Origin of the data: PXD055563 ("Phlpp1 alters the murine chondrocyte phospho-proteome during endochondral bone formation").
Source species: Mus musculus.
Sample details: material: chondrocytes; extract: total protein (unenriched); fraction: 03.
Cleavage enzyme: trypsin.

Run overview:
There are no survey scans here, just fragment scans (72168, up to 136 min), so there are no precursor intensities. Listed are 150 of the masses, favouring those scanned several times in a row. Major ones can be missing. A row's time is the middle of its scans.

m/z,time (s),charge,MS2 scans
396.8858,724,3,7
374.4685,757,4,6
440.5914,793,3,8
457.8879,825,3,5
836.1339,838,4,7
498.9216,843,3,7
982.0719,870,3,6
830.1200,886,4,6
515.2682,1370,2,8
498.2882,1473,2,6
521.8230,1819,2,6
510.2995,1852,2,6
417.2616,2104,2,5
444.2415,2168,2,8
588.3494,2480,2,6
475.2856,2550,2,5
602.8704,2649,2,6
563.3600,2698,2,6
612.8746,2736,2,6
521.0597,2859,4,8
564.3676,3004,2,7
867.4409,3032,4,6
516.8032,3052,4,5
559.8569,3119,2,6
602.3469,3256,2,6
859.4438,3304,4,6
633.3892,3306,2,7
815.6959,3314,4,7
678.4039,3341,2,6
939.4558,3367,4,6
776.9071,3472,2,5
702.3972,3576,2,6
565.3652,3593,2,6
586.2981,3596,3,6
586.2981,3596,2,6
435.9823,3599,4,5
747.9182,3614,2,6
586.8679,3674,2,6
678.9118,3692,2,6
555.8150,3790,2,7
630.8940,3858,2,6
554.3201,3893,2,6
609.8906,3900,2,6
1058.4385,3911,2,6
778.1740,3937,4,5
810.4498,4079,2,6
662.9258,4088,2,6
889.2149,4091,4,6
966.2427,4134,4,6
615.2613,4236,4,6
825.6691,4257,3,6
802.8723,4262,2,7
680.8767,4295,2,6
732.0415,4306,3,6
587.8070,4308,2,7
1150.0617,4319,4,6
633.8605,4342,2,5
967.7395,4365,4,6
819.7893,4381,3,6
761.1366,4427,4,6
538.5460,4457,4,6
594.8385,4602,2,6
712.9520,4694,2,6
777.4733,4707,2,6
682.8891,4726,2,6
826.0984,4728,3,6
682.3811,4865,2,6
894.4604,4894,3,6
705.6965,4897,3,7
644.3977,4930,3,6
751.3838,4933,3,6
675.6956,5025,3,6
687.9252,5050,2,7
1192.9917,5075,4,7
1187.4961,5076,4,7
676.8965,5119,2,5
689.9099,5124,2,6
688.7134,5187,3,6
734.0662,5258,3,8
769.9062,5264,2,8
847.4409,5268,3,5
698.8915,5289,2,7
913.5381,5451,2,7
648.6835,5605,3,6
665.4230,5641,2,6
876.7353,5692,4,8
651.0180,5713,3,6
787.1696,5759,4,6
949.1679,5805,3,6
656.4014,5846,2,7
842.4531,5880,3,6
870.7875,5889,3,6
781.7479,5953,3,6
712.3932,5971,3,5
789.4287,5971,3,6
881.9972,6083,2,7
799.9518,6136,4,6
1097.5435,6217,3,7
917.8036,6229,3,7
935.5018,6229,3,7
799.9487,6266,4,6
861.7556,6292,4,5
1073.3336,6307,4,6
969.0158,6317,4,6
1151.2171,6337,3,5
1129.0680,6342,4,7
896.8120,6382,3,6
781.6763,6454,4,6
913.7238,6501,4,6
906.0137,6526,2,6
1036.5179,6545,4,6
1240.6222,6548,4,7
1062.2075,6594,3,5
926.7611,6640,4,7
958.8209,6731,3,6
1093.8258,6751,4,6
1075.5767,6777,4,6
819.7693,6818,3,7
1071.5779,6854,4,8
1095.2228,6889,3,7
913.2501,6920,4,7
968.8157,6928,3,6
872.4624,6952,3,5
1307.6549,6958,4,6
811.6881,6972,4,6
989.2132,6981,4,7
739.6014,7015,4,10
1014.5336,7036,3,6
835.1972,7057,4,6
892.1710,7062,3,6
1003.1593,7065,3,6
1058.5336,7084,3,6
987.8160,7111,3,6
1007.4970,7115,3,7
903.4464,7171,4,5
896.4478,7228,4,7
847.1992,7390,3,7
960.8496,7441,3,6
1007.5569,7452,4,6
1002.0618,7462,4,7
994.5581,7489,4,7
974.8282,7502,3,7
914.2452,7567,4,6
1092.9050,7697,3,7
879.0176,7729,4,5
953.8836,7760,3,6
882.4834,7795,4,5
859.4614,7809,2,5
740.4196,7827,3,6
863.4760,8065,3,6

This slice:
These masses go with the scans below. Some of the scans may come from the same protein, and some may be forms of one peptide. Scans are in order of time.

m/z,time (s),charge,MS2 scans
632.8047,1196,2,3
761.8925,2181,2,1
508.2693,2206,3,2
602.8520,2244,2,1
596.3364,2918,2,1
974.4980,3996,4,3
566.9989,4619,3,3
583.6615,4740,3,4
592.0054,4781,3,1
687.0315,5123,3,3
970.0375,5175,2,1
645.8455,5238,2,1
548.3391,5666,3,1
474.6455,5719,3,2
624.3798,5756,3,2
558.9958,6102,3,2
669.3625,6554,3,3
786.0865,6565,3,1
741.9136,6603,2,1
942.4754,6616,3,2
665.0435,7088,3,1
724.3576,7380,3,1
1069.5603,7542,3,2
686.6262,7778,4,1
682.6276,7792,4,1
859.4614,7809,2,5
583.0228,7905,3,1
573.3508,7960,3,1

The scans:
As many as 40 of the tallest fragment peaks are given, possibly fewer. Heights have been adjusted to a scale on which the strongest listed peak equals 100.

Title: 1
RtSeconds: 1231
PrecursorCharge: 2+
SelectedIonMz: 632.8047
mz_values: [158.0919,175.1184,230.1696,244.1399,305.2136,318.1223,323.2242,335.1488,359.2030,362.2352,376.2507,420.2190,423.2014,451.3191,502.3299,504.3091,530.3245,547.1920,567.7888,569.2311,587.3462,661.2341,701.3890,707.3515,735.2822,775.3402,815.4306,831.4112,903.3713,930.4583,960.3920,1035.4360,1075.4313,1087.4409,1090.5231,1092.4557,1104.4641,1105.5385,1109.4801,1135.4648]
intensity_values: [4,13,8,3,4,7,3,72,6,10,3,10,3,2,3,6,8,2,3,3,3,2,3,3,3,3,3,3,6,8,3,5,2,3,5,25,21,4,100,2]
Matches: {"[+304.2071]-GPAGNNDC[+57.0215]R": "confident"}
Assignments: 175.1184 is y1; 335.1488 is y2; 735.2822 is y6; 903.3713 is y8; 362.2352 is b1; 530.3245 is b3; 587.3462 is b4; 701.3890 is b5; 815.4306 is b6; 930.4583 is b7; 158.0919 is y1-NH3; 318.1223 is y2-NH3; 547.1920 is y4-NH3; 661.2341 is y5-NH3; 502.3299 is a3; 569.2311 is PAGNND internal; 305.2136 is intact tag

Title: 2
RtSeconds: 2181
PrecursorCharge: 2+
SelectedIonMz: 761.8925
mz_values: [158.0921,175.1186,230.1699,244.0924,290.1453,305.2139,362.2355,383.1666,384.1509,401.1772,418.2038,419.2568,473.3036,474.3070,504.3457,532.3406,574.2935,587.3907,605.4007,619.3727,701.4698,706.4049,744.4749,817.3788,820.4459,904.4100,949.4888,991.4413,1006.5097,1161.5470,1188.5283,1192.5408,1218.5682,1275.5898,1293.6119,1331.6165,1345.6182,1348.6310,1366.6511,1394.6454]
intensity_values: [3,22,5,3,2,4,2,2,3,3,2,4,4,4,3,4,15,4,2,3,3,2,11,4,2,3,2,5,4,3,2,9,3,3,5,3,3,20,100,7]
Matches: {"[+304.2071]-GGISSGGEGVQDR": "confident"}
Assignments: 175.1186 is y1; 290.1453 is y2; 418.2038 is y3; 574.2935 is y5; 817.3788 is y8; 904.4100 is y9; 991.4413 is y10; 1161.5470 is y12; 362.2355 is b1; 419.2568 is b2; 532.3406 is b3; 619.3727 is b4; 706.4049 is b5; 820.4459 is b7; 949.4888 is b8; 1006.5097 is b9; 158.0921 is y1-NH3; 401.1772 is y3-NH3; 504.3457 is a3; 244.0924 is GGE internal; 305.2139 is intact tag

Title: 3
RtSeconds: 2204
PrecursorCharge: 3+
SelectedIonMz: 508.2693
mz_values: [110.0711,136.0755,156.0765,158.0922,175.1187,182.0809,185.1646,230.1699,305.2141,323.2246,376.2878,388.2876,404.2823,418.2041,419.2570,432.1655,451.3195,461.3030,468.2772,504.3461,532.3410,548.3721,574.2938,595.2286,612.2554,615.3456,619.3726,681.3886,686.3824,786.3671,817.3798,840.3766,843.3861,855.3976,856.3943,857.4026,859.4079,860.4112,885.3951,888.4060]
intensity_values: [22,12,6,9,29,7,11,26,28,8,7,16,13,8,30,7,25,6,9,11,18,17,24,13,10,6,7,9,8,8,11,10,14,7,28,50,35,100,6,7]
The same neutral mass as scan 2, in a different charge state and at about the same time. The peaks in common include scan 2's b2, b3, b4, y1, y3, y5 and y8.
Matches: {"[+304.2071]-GGISSGGEGVQDR": "probable"}
Assignments: 175.1187 is y1; 418.2041 is y3; 574.2938 is y5; 817.3798 is y8; 419.2570 is b2; 532.3410 is b3; 619.3726 is b4; 158.0922 is y1-NH3; 504.3461 is a3; 305.2141 is intact tag

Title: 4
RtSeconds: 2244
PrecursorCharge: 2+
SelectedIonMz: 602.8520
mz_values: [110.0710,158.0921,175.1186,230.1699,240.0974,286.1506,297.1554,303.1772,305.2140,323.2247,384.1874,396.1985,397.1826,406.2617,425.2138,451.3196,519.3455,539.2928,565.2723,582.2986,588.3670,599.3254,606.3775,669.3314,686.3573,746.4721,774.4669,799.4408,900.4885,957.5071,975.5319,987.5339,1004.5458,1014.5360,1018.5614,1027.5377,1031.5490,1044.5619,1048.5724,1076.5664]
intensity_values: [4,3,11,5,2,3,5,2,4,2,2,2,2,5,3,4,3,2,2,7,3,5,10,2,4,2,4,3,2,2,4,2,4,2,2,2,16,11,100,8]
Matches: {"[+304.2071]-TLSPAQQR": "confident"}
Assignments: 175.1186 is y1; 303.1772 is y2; 599.3254 is y5; 686.3573 is y6; 799.4408 is y7; 406.2617 is b1; 519.3455 is b2; 606.3775 is b3; 774.4669 is b5; 158.0921 is y1-NH3; 286.1506 is y2-NH3; 582.2986 is y5-NH3; 669.3314 is y6-NH3; 588.3670 is b3-H2O; 746.4721 is a5; 297.1554 is PAQ internal; 384.1874 is SPAQ internal; 425.2138 is PAQQ internal; 305.2140 is intact tag

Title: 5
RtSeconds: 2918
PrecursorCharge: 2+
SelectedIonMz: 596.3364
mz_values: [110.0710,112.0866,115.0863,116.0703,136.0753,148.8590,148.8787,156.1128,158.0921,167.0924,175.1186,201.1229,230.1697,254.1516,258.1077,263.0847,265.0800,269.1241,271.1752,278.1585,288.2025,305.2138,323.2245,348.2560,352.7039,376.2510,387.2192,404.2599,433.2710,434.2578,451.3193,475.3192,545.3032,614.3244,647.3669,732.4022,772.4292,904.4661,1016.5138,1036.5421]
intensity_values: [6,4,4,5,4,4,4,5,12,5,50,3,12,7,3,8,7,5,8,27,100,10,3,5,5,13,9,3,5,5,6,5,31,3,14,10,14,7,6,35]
Matches: {"[+304.2071]-AVGN[+0.9840]AADIR": "probable"}
Assignments: 175.1186 is y1; 288.2025 is y2; 545.3032 is y5; 376.2510 is b1; 475.3192 is b2; 647.3669 is b4; 904.4661 is b7; 158.0921 is y1-NH3; 271.1752 is y2-NH3; 348.2560 is a1; 258.1077 is N[+0.9840]AA internal; 112.0866 is imm(R-NH3); 305.2138 is intact tag

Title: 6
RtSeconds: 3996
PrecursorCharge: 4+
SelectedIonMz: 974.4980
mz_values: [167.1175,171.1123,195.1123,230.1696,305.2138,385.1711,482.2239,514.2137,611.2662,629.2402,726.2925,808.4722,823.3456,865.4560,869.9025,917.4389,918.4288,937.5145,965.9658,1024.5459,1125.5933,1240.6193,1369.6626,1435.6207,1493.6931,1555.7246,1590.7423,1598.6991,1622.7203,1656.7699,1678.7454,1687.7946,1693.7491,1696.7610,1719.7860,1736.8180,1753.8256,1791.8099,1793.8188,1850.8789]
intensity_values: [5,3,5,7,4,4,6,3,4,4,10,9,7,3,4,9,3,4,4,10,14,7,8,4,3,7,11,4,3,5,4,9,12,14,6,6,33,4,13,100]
Matches: no confident match

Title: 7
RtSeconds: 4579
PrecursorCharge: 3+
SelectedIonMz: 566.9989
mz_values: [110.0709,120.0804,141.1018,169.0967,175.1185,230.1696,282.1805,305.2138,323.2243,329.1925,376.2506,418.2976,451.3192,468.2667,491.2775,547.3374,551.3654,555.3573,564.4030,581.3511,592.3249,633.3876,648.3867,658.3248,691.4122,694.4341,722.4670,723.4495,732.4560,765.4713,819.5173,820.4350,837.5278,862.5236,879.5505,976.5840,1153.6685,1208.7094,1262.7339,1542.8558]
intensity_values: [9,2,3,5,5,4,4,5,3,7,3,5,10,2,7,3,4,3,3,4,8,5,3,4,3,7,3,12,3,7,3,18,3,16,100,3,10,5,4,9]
Matches: {"[+304.2071]-ADTLDPALLRPGR": "confident"}
Assignments: 175.1185 is y1; 329.1925 is y3; 879.5505 is y8; 1208.7094 is y11; 376.2506 is b1; 491.2775 is b2; 592.3249 is b3; 820.4350 is b5; 468.2667 is y4-NH3; 581.3511 is y5-NH3; 694.4341 is y6-NH3; 765.4713 is y7-NH3; 862.5236 is y8-NH3; 141.1018 is PA-CO internal; 169.0967 is PA internal; 282.1805 is PAL internal; 551.3654 is PALLR internal; 305.2138 is intact tag

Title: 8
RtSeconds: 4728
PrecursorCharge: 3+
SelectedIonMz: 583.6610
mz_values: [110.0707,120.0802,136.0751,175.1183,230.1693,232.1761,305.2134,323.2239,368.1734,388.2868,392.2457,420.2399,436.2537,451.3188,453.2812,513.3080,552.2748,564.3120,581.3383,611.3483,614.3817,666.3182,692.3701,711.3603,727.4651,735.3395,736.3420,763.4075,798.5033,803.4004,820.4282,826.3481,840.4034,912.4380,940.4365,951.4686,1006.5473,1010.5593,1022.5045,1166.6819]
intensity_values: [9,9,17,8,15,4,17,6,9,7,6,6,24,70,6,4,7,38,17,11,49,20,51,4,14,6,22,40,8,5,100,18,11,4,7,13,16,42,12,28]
Matches: {"[+304.2071]-MQQAGMALYK[+304.2071]": "confident"}
Assignments: 451.3188 is y1; 614.3817 is y2; 727.4651 is y3; 798.5033 is y4; 436.2537 is b1; 564.3120 is b2; 692.3701 is b3; 763.4075 is b4; 820.4282 is b5; 951.4686 is b6; 1022.5045 is b7; 803.4004 is b5-NH3; 136.0751 is imm(Y); 305.2134 is intact tag

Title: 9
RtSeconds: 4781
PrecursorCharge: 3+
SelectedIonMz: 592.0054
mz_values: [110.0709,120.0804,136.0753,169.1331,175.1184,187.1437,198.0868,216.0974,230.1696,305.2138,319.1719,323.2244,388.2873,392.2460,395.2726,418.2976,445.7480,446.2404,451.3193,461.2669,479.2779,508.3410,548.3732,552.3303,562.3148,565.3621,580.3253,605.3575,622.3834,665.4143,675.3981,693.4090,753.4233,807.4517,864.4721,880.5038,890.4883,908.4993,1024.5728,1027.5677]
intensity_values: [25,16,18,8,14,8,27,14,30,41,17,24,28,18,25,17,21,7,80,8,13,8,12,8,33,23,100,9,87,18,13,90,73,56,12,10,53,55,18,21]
Matches: {"[+304.2071]-SSTINTIMGNK[+304.2071]": "confident"}
Assignments: 451.3193 is y1; 565.3621 is y2; 622.3834 is y3; 753.4233 is y4; 392.2460 is b1; 479.2779 is b2; 580.3253 is b3; 693.4090 is b4; 807.4517 is b5; 908.4993 is b6; 605.3575 is y3-NH3; 461.2669 is b2-H2O; 562.3148 is b3-H2O; 675.3981 is b4-H2O; 890.4883 is b6-H2O; 552.3303 is a3; 665.4143 is a4; 880.5038 is a6; 198.0868 is NT-H2O internal; 216.0974 is NT internal; 305.2138 is intact tag

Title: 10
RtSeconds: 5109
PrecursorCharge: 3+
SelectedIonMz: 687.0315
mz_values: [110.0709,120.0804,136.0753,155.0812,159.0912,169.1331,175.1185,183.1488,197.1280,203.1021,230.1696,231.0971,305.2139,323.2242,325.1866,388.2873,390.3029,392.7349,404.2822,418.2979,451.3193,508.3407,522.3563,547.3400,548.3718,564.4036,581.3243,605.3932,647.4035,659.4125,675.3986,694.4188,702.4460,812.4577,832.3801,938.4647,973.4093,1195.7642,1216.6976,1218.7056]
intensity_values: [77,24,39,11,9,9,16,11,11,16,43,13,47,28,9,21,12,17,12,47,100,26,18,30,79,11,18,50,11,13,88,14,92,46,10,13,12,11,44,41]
Matches: {"[+304.2071]-FEPMELYGEHAK[+304.2071]": "likely"}
Assignments: 451.3193 is y1; 522.3563 is y2; 659.4125 is y3; 581.3243 is b2; 938.4647 is b5; 110.0709 is imm(H); 120.0804 is imm(F); 136.0753 is imm(Y); 305.2139 is intact tag

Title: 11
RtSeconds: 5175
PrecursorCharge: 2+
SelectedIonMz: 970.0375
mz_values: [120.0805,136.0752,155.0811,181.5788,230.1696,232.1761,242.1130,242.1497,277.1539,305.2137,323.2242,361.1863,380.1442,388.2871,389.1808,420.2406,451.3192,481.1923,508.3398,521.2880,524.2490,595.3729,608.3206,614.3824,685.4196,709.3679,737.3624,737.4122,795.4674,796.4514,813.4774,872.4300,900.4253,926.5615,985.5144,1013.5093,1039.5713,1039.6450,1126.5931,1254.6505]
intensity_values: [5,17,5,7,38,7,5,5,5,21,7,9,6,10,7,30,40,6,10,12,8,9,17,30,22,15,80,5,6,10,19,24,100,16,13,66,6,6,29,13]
Matches: {"[+304.2071]-DTSEYIIQAYK[+304.2071]": "confident"}
Assignments: 451.3192 is y1; 614.3824 is y2; 685.4196 is y3; 813.4774 is y4; 926.5615 is y5; 1039.6450 is y6; 420.2406 is b1; 521.2880 is b2; 608.3206 is b3; 737.3624 is b4; 900.4253 is b5; 1013.5093 is b6; 1126.5931 is b7; 1254.6505 is b8; 795.4674 is y4-H2O; 796.4514 is y4-NH3; 709.3679 is a4; 872.4300 is a5; 985.5144 is a6; 242.1497 is IQ internal; 277.1539 is YI internal; 380.1442 is SEY internal; 481.1923 is TSEY internal; 136.0752 is imm(Y); 305.2137 is intact tag

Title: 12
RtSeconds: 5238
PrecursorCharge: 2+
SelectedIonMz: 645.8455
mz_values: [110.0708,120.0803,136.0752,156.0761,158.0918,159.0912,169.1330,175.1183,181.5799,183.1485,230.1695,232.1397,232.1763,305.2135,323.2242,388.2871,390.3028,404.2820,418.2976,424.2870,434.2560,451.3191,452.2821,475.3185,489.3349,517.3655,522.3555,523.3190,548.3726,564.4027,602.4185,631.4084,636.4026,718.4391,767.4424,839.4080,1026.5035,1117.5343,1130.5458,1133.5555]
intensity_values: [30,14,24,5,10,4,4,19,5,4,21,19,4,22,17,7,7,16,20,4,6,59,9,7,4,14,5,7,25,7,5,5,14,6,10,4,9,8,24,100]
Matches: {"[+304.2071]-FALMYEGR": "confident"}
Assignments: 175.1183 is y1; 232.1397 is y2; 839.4080 is y7; 452.2821 is b1; 523.3190 is b2; 636.4026 is b3; 767.4424 is b4; 158.0918 is y1-NH3; 424.2870 is a1; 120.0803 is imm(F); 136.0752 is imm(Y); 305.2135 is intact tag

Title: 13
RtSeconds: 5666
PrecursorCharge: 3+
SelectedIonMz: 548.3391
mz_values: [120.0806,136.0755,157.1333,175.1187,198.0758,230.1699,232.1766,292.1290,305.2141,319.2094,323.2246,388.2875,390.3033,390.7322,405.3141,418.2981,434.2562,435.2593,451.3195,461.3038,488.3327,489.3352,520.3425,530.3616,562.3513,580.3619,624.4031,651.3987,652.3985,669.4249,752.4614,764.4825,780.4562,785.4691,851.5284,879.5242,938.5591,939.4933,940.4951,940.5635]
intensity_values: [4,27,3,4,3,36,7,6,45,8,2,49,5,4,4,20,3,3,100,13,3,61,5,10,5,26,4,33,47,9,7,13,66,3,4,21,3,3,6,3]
Matches: {"[+304.2071]-LAYQVLAEK[+304.2071]": "confident"}
Assignments: 451.3195 is y1; 580.3619 is y2; 651.3987 is y3; 764.4825 is y4; 418.2981 is b1; 489.3352 is b2; 652.3985 is b3; 780.4562 is b4; 879.5242 is b5; 562.3513 is y2-H2O; 390.3033 is a1; 624.4031 is a3; 752.4614 is a4; 851.5284 is a5; 292.1290 is YQ internal; 136.0755 is imm(Y); 305.2141 is intact tag

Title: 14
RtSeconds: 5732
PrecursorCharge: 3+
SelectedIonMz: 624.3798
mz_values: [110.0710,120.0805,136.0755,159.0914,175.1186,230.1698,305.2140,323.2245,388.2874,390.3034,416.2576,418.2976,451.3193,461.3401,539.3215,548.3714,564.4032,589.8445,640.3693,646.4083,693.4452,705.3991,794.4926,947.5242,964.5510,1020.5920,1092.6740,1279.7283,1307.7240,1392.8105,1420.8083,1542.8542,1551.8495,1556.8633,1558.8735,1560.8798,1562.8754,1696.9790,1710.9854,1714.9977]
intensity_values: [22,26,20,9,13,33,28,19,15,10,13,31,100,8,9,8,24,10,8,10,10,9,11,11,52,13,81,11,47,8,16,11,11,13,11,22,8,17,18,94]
Matches: {"[+304.2071]-RNFLELTELK[+304.2071]": "confident"}
Assignments: 451.3193 is y1; 564.4032 is y2; 693.4452 is y3; 794.4926 is y4; 964.5510 is b5; 539.3215 is b6++; 589.8445 is b7++; 1307.7240 is b8; 1420.8083 is b9; 640.3693 is y8-NH3++; 1392.8105 is y9-H2O; 705.3991 is b3-NH3; 947.5242 is b5-NH3; 1279.7283 is a8; 120.0805 is imm(F); 305.2140 is intact tag

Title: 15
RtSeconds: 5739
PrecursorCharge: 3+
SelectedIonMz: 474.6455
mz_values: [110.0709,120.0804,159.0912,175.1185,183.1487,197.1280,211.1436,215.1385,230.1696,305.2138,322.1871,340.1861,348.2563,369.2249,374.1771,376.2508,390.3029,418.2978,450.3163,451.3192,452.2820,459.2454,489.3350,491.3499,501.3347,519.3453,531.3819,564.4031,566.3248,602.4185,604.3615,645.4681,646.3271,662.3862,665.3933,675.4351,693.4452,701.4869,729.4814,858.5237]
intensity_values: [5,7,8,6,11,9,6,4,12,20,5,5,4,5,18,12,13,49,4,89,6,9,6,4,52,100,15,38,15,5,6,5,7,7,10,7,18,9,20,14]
Matches: {"[+304.2071]-LTPLELK[+304.2071]": "confident"}
Assignments: 451.3192 is y1; 564.4031 is y2; 693.4452 is y3; 418.2978 is b1; 519.3453 is b2; 729.4814 is b4; 858.5237 is b5; 675.4351 is y3-H2O; 501.3347 is b2-H2O; 390.3029 is a1; 491.3499 is a2; 701.4869 is a4; 183.1487 is PL-CO internal; 211.1436 is PL internal; 340.1861 is PLE internal; 305.2138 is intact tag

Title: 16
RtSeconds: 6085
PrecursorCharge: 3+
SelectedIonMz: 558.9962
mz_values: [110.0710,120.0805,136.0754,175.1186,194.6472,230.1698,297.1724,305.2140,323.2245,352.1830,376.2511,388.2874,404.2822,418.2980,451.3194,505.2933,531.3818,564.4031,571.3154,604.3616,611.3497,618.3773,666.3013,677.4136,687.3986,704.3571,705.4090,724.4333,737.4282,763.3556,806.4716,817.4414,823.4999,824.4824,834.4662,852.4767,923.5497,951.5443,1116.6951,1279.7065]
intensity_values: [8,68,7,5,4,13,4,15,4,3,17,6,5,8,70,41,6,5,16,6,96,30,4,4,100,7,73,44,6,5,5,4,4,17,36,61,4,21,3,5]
Matches: {"[+304.2071]-AEISFVLC[+57.0215]K[+304.2071]": "confident"}
Assignments: 451.3194 is y1; 611.3497 is y2; 724.4333 is y3; 823.4999 is y4; 376.2511 is b1; 505.2933 is b2; 618.3773 is b3; 705.4090 is b4; 852.4767 is b5; 951.5443 is b6; 806.4716 is y4-NH3; 687.3986 is b4-H2O; 834.4662 is b5-H2O; 677.4136 is a4; 824.4824 is a5; 923.5497 is a6; 120.0805 is imm(F); 305.2140 is intact tag

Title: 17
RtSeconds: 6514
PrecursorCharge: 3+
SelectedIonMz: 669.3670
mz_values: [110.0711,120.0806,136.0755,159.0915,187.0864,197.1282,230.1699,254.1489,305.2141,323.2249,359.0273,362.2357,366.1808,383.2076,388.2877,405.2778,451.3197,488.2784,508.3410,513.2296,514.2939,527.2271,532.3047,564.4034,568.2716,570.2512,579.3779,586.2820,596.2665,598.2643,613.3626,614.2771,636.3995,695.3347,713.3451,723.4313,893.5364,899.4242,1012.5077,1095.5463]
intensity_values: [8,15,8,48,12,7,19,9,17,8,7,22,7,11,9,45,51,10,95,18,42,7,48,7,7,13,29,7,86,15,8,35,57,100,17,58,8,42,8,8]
Matches: {"[+304.2071]-GC[+47.9847]TVWLTGLSGAGK[+304.2071]": "probable"}
Assignments: 451.3197 is y1; 508.3410 is y2; 579.3779 is y3; 636.3995 is y4; 723.4313 is y5; 893.5364 is y7; 362.2357 is b1; 513.2296 is b2; 614.2771 is b3; 713.3451 is b4; 899.4242 is b5; 1012.5077 is b6; 596.2665 is b3-H2O; 695.3347 is b4-H2O; 1095.5463 is b7-H2O; 586.2820 is a3; 159.0915 is imm(W); 305.2141 is intact tag

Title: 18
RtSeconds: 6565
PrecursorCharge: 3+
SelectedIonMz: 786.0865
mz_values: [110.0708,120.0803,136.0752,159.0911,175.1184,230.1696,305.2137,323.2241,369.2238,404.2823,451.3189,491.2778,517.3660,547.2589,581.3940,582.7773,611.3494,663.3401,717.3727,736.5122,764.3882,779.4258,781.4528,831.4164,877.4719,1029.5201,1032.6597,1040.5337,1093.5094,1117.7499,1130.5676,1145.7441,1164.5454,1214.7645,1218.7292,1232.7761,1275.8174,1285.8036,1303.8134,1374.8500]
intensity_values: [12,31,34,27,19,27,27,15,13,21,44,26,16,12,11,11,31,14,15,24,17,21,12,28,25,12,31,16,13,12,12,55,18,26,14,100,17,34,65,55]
Matches: {"[+304.2071]-DAPEGGFDAVLQAAVC[+57.0215]K[+304.2071]": "confident"}
Assignments: 451.3189 is y1; 611.3494 is y2; 781.4528 is y4; 491.2778 is b2; 717.3727 is b4; 831.4164 is b6; 1093.5094 is b8; 1164.5454 is b9; 120.0803 is imm(F); 305.2137 is intact tag
Looks chimeric with: [+304.2071]-GWDTLYWTSYTTSTITR [z=3] - 175.1184 is y1; 663.3401 is b3; 764.3882 is b4; 779.4258 is y7; 877.4719 is b5; 1029.5201 is y9; 1040.5337 is b6; 1130.5676 is y10

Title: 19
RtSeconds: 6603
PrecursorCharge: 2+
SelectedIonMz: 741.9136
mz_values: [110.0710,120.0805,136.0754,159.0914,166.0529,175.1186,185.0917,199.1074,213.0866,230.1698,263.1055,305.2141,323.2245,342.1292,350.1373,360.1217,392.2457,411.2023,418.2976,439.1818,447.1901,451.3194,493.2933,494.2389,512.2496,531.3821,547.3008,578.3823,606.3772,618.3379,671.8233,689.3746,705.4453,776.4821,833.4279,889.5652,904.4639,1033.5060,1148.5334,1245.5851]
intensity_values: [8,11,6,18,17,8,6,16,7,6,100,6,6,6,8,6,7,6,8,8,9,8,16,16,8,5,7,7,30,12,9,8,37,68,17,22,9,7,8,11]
Matches: {"[+304.2071]-STIVAIFPSPM[+15.9949]": "confident"}
Assignments: 166.0529 is y1; 263.1055 is y2; 350.1373 is y3; 447.1901 is y4; 392.2457 is b1; 493.2933 is b2; 606.3772 is b3; 705.4453 is b4; 776.4821 is b5; 889.5652 is b6; 199.1074 is y2-CH4SO; 578.3823 is a3; 185.0917 is PS internal; 120.0805 is imm(F); 305.2141 is intact tag

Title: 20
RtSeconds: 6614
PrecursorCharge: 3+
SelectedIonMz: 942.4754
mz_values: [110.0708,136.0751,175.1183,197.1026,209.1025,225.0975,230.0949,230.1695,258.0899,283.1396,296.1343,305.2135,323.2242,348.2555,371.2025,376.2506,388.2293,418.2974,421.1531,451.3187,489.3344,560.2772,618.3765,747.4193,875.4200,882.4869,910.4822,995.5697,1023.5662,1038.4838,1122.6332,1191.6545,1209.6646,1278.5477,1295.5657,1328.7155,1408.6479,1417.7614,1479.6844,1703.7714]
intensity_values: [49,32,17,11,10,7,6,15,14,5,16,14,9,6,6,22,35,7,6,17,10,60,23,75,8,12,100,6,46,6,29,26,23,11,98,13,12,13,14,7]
Matches: {"[+304.2071]-ALEEYLVSHAIPC[+57.0215]YSLDGDNVR": "confident"}
Assignments: 175.1183 is y1; 388.2293 is y3; 560.2772 is y5; 875.4200 is y8; 1038.4838 is y9; 1295.5657 is y11; 1408.6479 is y12; 1479.6844 is y13; 1703.7714 is y15; 376.2506 is b1; 489.3344 is b2; 618.3765 is b3; 747.4193 is b4; 910.4822 is b5; 1023.5662 is b6; 1122.6332 is b7; 1209.6646 is b8; 1417.7614 is b10; 371.2025 is y3-NH3; 1278.5477 is y11-NH3; 1191.6545 is b8-H2O; 1328.7155 is b9-H2O; 348.2555 is a1; 882.4869 is a5; 995.5697 is a6; 197.1026 is SH-CO internal; 209.1025 is HA internal; 225.0975 is SH internal; 230.0949 is PC[+57.0215]-CO internal; 258.0899 is PC[+57.0215] internal; 296.1343 is SHA internal; 421.1531 is PC[+57.0215]Y internal; 110.0708 is imm(H); 136.0751 is imm(Y); 305.2135 is intact tag

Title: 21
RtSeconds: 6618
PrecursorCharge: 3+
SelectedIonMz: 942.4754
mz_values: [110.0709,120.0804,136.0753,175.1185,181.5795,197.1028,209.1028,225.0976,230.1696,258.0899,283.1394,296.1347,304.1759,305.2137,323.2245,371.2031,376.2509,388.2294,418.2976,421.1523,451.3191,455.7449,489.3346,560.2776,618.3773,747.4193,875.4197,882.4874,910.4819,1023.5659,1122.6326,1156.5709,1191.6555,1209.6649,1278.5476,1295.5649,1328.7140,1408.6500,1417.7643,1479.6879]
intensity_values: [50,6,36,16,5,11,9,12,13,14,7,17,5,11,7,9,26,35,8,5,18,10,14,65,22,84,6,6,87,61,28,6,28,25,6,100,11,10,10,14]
Same precursor as scan 20 and at about the same time. Recurring here: scan 20's b10, y1, y3, y5, y8, y11, y12 and y13.
Matches: {"[+304.2071]-ALEEYLVSHAIPC[+57.0215]YSLDGDNVR": "confident"}
Assignments: 175.1185 is y1; 388.2294 is y3; 560.2776 is y5; 875.4197 is y8; 1295.5649 is y11; 1408.6500 is y12; 1479.6879 is y13; 376.2509 is b1; 489.3346 is b2; 618.3773 is b3; 747.4193 is b4; 910.4819 is b5; 1023.5659 is b6; 1122.6326 is b7; 1209.6649 is b8; 1417.7643 is b10; 371.2031 is y3-NH3; 1278.5476 is y11-NH3; 1191.6555 is b8-H2O; 1328.7140 is b9-H2O; 882.4874 is a5; 197.1028 is SH-CO internal; 209.1028 is HA internal; 225.0976 is SH internal; 258.0899 is PC[+57.0215] internal; 296.1347 is SHA internal; 421.1523 is PC[+57.0215]Y internal; 110.0709 is imm(H); 136.0753 is imm(Y); 305.2137 is intact tag

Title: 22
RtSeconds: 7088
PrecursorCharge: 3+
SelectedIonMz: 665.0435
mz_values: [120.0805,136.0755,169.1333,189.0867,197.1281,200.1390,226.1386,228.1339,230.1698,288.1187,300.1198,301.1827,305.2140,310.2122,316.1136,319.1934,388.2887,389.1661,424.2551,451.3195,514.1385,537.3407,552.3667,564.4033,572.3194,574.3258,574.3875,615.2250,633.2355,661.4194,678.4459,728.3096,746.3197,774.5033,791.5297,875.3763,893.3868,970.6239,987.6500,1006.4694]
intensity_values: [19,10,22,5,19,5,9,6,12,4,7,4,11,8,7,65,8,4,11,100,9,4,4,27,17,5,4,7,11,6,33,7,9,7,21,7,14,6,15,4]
Matches: {"TSEAEDIFIPVLNIK[+304.2071]": "confident"}
Assignments: 451.3195 is y1; 564.4033 is y2; 678.4459 is y3; 791.5297 is y4; 987.6500 is y6; 189.0867 is b2; 389.1661 is b4; 633.2355 is b6; 746.3197 is b7; 893.3868 is b8; 1006.4694 is b9; 661.4194 is y3-NH3; 774.5033 is y4-NH3; 970.6239 is y6-NH3; 300.1198 is b3-H2O; 615.2250 is b6-H2O; 728.3096 is b7-H2O; 875.3763 is b8-H2O; 169.1333 is PV-CO internal; 197.1281 is PV internal; 200.1390 is LN-CO internal; 228.1339 is LN internal; 288.1187 is SEA internal; 310.2122 is IPV internal; 316.1136 is AED internal; 424.2551 is PVLN internal; 537.3407 is PVLNI internal; 120.0805 is imm(F); 305.2140 is intact tag

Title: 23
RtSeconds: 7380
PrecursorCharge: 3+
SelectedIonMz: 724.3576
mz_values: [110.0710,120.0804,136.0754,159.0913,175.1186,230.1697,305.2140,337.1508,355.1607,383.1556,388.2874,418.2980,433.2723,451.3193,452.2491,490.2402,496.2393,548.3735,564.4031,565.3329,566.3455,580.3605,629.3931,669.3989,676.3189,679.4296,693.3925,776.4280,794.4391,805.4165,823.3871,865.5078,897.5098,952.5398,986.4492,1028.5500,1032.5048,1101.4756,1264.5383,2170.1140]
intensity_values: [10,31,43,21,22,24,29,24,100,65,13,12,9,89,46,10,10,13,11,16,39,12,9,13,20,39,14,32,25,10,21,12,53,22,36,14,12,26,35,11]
Matches: {"[+304.2071]-M[+15.9949]LQTLYDYFWWER": "confident"}
Assignments: 175.1186 is y1; 490.2402 is y3; 676.3189 is y4; 823.3871 is y5; 986.4492 is y6; 1101.4756 is y7; 1264.5383 is y8; 452.2491 is b1; 565.3329 is b2; 693.3925 is b3; 794.4391 is b4; 629.3931 is b3-CH4SO; 776.4280 is b4-H2O; 120.0804 is imm(F); 136.0754 is imm(Y); 159.0913 is imm(W); 305.2140 is intact tag

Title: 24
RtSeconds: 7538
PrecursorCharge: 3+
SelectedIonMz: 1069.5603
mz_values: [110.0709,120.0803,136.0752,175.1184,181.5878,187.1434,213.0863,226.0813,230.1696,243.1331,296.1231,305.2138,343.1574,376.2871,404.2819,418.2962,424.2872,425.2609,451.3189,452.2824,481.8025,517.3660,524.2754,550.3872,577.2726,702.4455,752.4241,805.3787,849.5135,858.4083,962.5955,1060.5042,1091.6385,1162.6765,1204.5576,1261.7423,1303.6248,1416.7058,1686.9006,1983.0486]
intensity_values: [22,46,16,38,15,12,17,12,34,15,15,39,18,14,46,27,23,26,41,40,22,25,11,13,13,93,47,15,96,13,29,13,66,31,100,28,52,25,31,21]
Matches: {"[+304.2071]-VIGQFLEAVDQNTAIVGSTTGSNYYVR": "confident"}
Assignments: 175.1184 is y1; 858.4083 is y7; 1060.5042 is y9; 1204.5576 is y11; 1303.6248 is y12; 1416.7058 is y13; 404.2819 is b1; 517.3660 is b2; 702.4455 is b4; 849.5135 is b5; 962.5955 is b6; 1091.6385 is b7; 1162.6765 is b8; 1261.7423 is b9; 376.2871 is a1; 243.1331 is LE internal; 343.1574 is VDQ internal; 120.0803 is imm(F); 136.0752 is imm(Y); 305.2138 is intact tag

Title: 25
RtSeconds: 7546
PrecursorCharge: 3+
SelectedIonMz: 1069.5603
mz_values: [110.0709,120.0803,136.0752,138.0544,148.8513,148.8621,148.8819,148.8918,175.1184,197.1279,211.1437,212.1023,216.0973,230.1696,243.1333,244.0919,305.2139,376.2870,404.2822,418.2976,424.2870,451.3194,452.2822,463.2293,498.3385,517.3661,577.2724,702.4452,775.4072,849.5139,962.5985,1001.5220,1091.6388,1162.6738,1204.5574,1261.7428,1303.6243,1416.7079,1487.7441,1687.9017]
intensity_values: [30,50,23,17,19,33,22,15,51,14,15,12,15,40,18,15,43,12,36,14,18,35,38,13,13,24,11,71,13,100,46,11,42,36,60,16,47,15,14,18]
Same precursor as scan 24 and at about the same time. Shared peaks include that scan's b6, b7, b8, b9, y1, y11, y12 and y13.
Matches: {"[+304.2071]-VIGQFLEAVDQNTAIVGSTTGSNYYVR": "confident"}
Assignments: 175.1184 is y1; 1204.5574 is y11; 1303.6243 is y12; 1416.7079 is y13; 1487.7441 is y14; 404.2822 is b1; 517.3661 is b2; 702.4452 is b4; 849.5139 is b5; 962.5985 is b6; 1091.6388 is b7; 1162.6738 is b8; 1261.7428 is b9; 376.2870 is a1; 216.0973 is NT internal; 243.1333 is LE internal; 244.0919 is DQ internal; 120.0803 is imm(F); 136.0752 is imm(Y); 305.2139 is intact tag

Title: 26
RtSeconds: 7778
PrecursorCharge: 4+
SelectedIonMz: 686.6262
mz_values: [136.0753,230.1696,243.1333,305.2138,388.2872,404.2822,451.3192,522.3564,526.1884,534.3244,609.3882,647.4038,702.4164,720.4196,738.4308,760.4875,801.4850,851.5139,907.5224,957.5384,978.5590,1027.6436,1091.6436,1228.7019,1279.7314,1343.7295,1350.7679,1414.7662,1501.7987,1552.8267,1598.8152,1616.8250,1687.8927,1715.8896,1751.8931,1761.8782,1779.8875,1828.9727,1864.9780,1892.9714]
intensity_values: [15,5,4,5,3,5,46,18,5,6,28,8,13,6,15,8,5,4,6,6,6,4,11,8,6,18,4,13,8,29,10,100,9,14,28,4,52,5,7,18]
Matches: {"[+304.2071]-AGTLIM[+15.9949]ALHDASDYLLESAK[+304.2071]": "confident"}
Assignments: 451.3192 is y1; 522.3564 is y2; 609.3882 is y3; 738.4308 is y4; 851.5139 is y5; 534.3244 is b3; 647.4038 is b4; 760.4875 is b5; 907.5224 is b6; 978.5590 is b7; 1091.6436 is b8; 1228.7019 is b9; 1343.7295 is b10; 1414.7662 is b11; 1501.7987 is b12; 1616.8250 is b13; 1779.8875 is b14; 1892.9714 is b15; 720.4196 is y4-H2O; 1027.6436 is b8-CH4SO; 1279.7314 is b10-CH4SO; 1350.7679 is b11-CH4SO; 1552.8267 is b13-CH4SO; 1598.8152 is b13-H2O; 1715.8896 is b14-CH4SO; 1761.8782 is b14-H2O; 1828.9727 is b15-CH4SO; 1751.8931 is a14; 1864.9780 is a15; 243.1333 is LE internal; 136.0753 is imm(Y); 305.2138 is intact tag

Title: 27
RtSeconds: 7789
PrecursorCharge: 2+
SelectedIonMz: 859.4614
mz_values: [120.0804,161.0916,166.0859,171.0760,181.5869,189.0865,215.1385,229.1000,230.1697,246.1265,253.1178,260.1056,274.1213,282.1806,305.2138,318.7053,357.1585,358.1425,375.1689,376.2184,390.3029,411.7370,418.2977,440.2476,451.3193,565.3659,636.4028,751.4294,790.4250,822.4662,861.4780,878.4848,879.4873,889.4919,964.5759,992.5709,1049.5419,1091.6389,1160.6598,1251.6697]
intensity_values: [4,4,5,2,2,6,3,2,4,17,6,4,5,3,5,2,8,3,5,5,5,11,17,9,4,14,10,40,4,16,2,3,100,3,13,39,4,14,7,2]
Matches: {"[+304.2071]-LFADAGLVC[+57.0215]ITSF": "confident"}
Assignments: 166.0859 is y1; 253.1178 is y2; 418.2977 is b1; 565.3659 is b2; 636.4028 is b3; 751.4294 is b4; 822.4662 is b5; 879.4873 is b6; 992.5709 is b7; 1091.6389 is b8; 1251.6697 is b9; 861.4780 is b6-H2O; 390.3029 is a1; 964.5759 is a7; 161.0916 is TS-CO internal; 171.0760 is TS-H2O internal; 189.0865 is TS internal; 215.1385 is IT internal; 246.1265 is C[+57.0215]I-CO internal; 260.1056 is VC[+57.0215] internal; 274.1213 is C[+57.0215]I internal; 357.1585 is C[+57.0215]IT-H2O internal; 375.1689 is C[+57.0215]IT internal; 120.0804 is imm(F); 305.2138 is intact tag

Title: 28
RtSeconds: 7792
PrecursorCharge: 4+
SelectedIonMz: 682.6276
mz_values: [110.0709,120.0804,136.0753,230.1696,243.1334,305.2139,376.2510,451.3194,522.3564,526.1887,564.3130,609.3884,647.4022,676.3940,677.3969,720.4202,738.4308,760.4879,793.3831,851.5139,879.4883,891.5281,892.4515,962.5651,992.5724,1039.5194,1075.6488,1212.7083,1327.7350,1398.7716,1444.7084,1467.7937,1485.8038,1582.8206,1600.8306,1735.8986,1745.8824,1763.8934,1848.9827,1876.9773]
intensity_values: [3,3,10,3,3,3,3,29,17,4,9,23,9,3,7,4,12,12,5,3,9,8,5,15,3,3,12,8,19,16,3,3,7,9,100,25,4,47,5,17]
Against scan 26, this peptide measures about 15.99 Da lighter. Recurring here: scan 26's b4, b5, y1, y2, y3, y4 and y5. Shifted by that mass: that scan's b6 to 891.5281, b7 to 962.5651, b8 to 1075.6488, b9 to 1212.7083, b10 to 1327.7350.
Matches: {"[+304.2071]-AGTLIMALHDASDYLLESAK[+304.2071]": "confident"}
Assignments: 451.3194 is y1; 522.3564 is y2; 609.3884 is y3; 738.4308 is y4; 851.5139 is y5; 376.2510 is b1; 647.4022 is b4; 760.4879 is b5; 891.5281 is b6; 962.5651 is b7; 1075.6488 is b8; 1212.7083 is b9; 1327.7350 is b10; 1398.7716 is b11; 1485.8038 is b12; 1600.8306 is b13; 1763.8934 is b14; 1876.9773 is b15; 720.4202 is y4-H2O; 1467.7937 is b12-H2O; 1582.8206 is b13-H2O; 1745.8824 is b14-H2O; 1735.8986 is a14; 1848.9827 is a15; 243.1334 is LE internal; 110.0709 is imm(H); 136.0753 is imm(Y); 305.2139 is intact tag

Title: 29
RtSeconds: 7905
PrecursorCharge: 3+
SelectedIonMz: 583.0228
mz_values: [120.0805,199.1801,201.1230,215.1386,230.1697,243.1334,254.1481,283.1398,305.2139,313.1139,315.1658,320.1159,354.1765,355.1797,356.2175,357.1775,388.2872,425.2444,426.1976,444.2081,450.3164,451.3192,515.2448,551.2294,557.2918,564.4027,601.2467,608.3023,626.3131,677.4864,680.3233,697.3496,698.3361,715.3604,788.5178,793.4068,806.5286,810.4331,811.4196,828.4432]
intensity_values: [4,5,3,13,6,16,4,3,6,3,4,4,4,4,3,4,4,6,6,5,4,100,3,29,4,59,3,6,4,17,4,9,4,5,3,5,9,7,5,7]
Matches: {"IENSLASLLELLK[+304.2071]": "confident"}
Assignments: 451.3192 is y1; 564.4027 is y2; 677.4864 is y3; 806.5286 is y4; 243.1334 is b2; 357.1775 is b3; 444.2081 is b4; 557.2918 is b5; 715.3604 is b7; 828.4432 is b8; 788.5178 is y4-H2O; 426.1976 is b4-H2O; 697.3496 is b7-H2O; 698.3361 is b7-NH3; 810.4331 is b8-H2O; 811.4196 is b8-NH3; 215.1386 is a2; 201.1230 is SL internal; 315.1658 is NSL internal; 356.2175 is LLE internal; 305.2139 is intact tag

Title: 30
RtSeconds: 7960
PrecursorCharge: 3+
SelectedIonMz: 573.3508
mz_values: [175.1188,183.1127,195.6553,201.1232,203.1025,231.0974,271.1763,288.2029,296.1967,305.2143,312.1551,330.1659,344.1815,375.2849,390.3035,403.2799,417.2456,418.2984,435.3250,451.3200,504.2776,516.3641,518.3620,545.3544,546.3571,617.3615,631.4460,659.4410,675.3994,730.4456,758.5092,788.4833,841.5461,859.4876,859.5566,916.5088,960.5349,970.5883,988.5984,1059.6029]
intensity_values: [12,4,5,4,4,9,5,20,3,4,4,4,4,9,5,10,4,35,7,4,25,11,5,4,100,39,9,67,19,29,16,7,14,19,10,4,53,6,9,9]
Matches: {"[+304.2071]-IQIVTEIISEIR": "confident"}
Assignments: 175.1188 is y1; 288.2029 is y2; 417.2456 is y3; 504.2776 is y4; 617.3615 is y5; 730.4456 is y6; 859.4876 is y7; 960.5349 is y8; 1059.6029 is y9; 418.2984 is b1; 546.3571 is b2; 659.4410 is b3; 758.5092 is b4; 859.5566 is b5; 988.5984 is b6; 271.1763 is y2-NH3; 841.5461 is b5-H2O; 970.5883 is b6-H2O; 390.3035 is a1; 518.3620 is a2; 631.4460 is a3; 183.1127 is VT-H2O internal; 201.1232 is VT internal; 203.1025 is TE-CO internal; 231.0974 is TE internal; 312.1551 is VTE-H2O internal; 330.1659 is VTE internal; 344.1815 is TEI internal; 305.2143 is intact tag

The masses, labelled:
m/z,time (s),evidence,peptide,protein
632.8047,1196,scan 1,[+304.2071]-GPAGNNDC[+57.0215]R,Srsf1
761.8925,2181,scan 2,[+304.2071]-GGISSGGEGVQDR,Akap8
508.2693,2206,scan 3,[+304.2071]-GGISSGGEGVQDR,Akap8
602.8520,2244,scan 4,[+304.2071]-TLSPAQQR,Timp1
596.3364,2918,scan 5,[+304.2071]-AVGN[+0.9840]AADIR,Timp1
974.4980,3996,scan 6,unknown,-
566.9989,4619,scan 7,[+304.2071]-ADTLDPALLRPGR,Psmc4
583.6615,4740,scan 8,[+304.2071]-MQQAGMALYK[+304.2071],Naa25
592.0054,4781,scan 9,[+304.2071]-SSTINTIMGNK[+304.2071],Lsg1
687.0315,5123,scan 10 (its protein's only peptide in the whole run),[+304.2071]-FEPMELYGEHAK[+304.2071] (uncertain),"Znf865, if the peptide is right (rests on one peptide)"
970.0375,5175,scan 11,[+304.2071]-DTSEYIIQAYK[+304.2071],Naa25
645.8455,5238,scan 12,[+304.2071]-FALMYEGR,Papss2
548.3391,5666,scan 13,[+304.2071]-LAYQVLAEK[+304.2071],Ncapg
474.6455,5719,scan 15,[+304.2071]-LTPLELK[+304.2071],Papss2 (or a close relative)
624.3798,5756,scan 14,[+304.2071]-RNFLELTELK[+304.2071],Atp6v0a1
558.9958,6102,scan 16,[+304.2071]-AEISFVLC[+57.0215]K[+304.2071],Eif1ad
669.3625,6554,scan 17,[+304.2071]-GC[+47.9847]TVWLTGLSGAGK[+304.2071],Papss2 (or a close relative)
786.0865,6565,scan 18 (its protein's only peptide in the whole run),[+304.2071]-DAPEGGFDAVLQAAVC[+57.0215]K[+304.2071],Itgb5 (rests on one peptide)
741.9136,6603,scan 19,[+304.2071]-STIVAIFPSPM[+15.9949],Papss2
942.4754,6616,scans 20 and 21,[+304.2071]-ALEEYLVSHAIPC[+57.0215]YSLDGDNVR,Papss2
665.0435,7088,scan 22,TSEAEDIFIPVLNIK[+304.2071],Prune1
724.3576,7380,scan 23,[+304.2071]-M[+15.9949]LQTLYDYFWWER,Cers2
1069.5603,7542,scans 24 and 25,[+304.2071]-VIGQFLEAVDQNTAIVGSTTGSNYYVR,Psmc4
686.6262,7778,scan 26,[+304.2071]-AGTLIM[+15.9949]ALHDASDYLLESAK[+304.2071],Cers2
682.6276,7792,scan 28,[+304.2071]-AGTLIMALHDASDYLLESAK[+304.2071],Cers2
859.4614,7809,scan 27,[+304.2071]-LFADAGLVC[+57.0215]ITSF,Papss2 (or a close relative)
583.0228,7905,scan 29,IENSLASLLELLK[+304.2071],Naa25
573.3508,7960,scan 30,[+304.2071]-IQIVTEIISEIR,Ncapg

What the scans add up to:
- Scans 4 and 5: 2 peptides of Metalloproteinase inhibitor 1 (Timp1, P12032). These scans cover residues 75-83 and 131-138 of its 205 residues.
- Scans 7, 24 and 25: 2 peptides of 26S proteasome regulatory subunit 6B (Psmc4, P54775). These scans cover residues 88-114 and 314-326 of its 418 residues.
- Scans 8, 11 and 29: 3 peptides of N-alpha-acetyltransferase 25, NatB auxiliary subunit (Naa25, Q8BWZ3). These scans cover residues 132-141, 576-586 and 801-813 of its 972 residues.
- Scans 12, 15, 17, 19, 20, 21 and 27: 6 peptides of Bifunctional 3'-phosphoadenosine 5'-phosphosulfate synthase 2 (Papss2, O88428). These scans cover residues 43-56, 62-83, 110-122, 322-329, 394-400 and 481-491 of its 621 residues. 3 of the peptides could also come from a close relative.
- Scans 13 and 30: 2 peptides of Non-SMC condensin I complex, subunit G (Ncapg, E9PWG6). These scans cover residues 227-235 and 459-470 of its 1004 residues.
- Scans 23, 26 and 28: 2 peptides of Ceramide synthase 2 (Cers2, Q924Z4). These scans cover residues 1-13 and 231-250 of its 380 residues.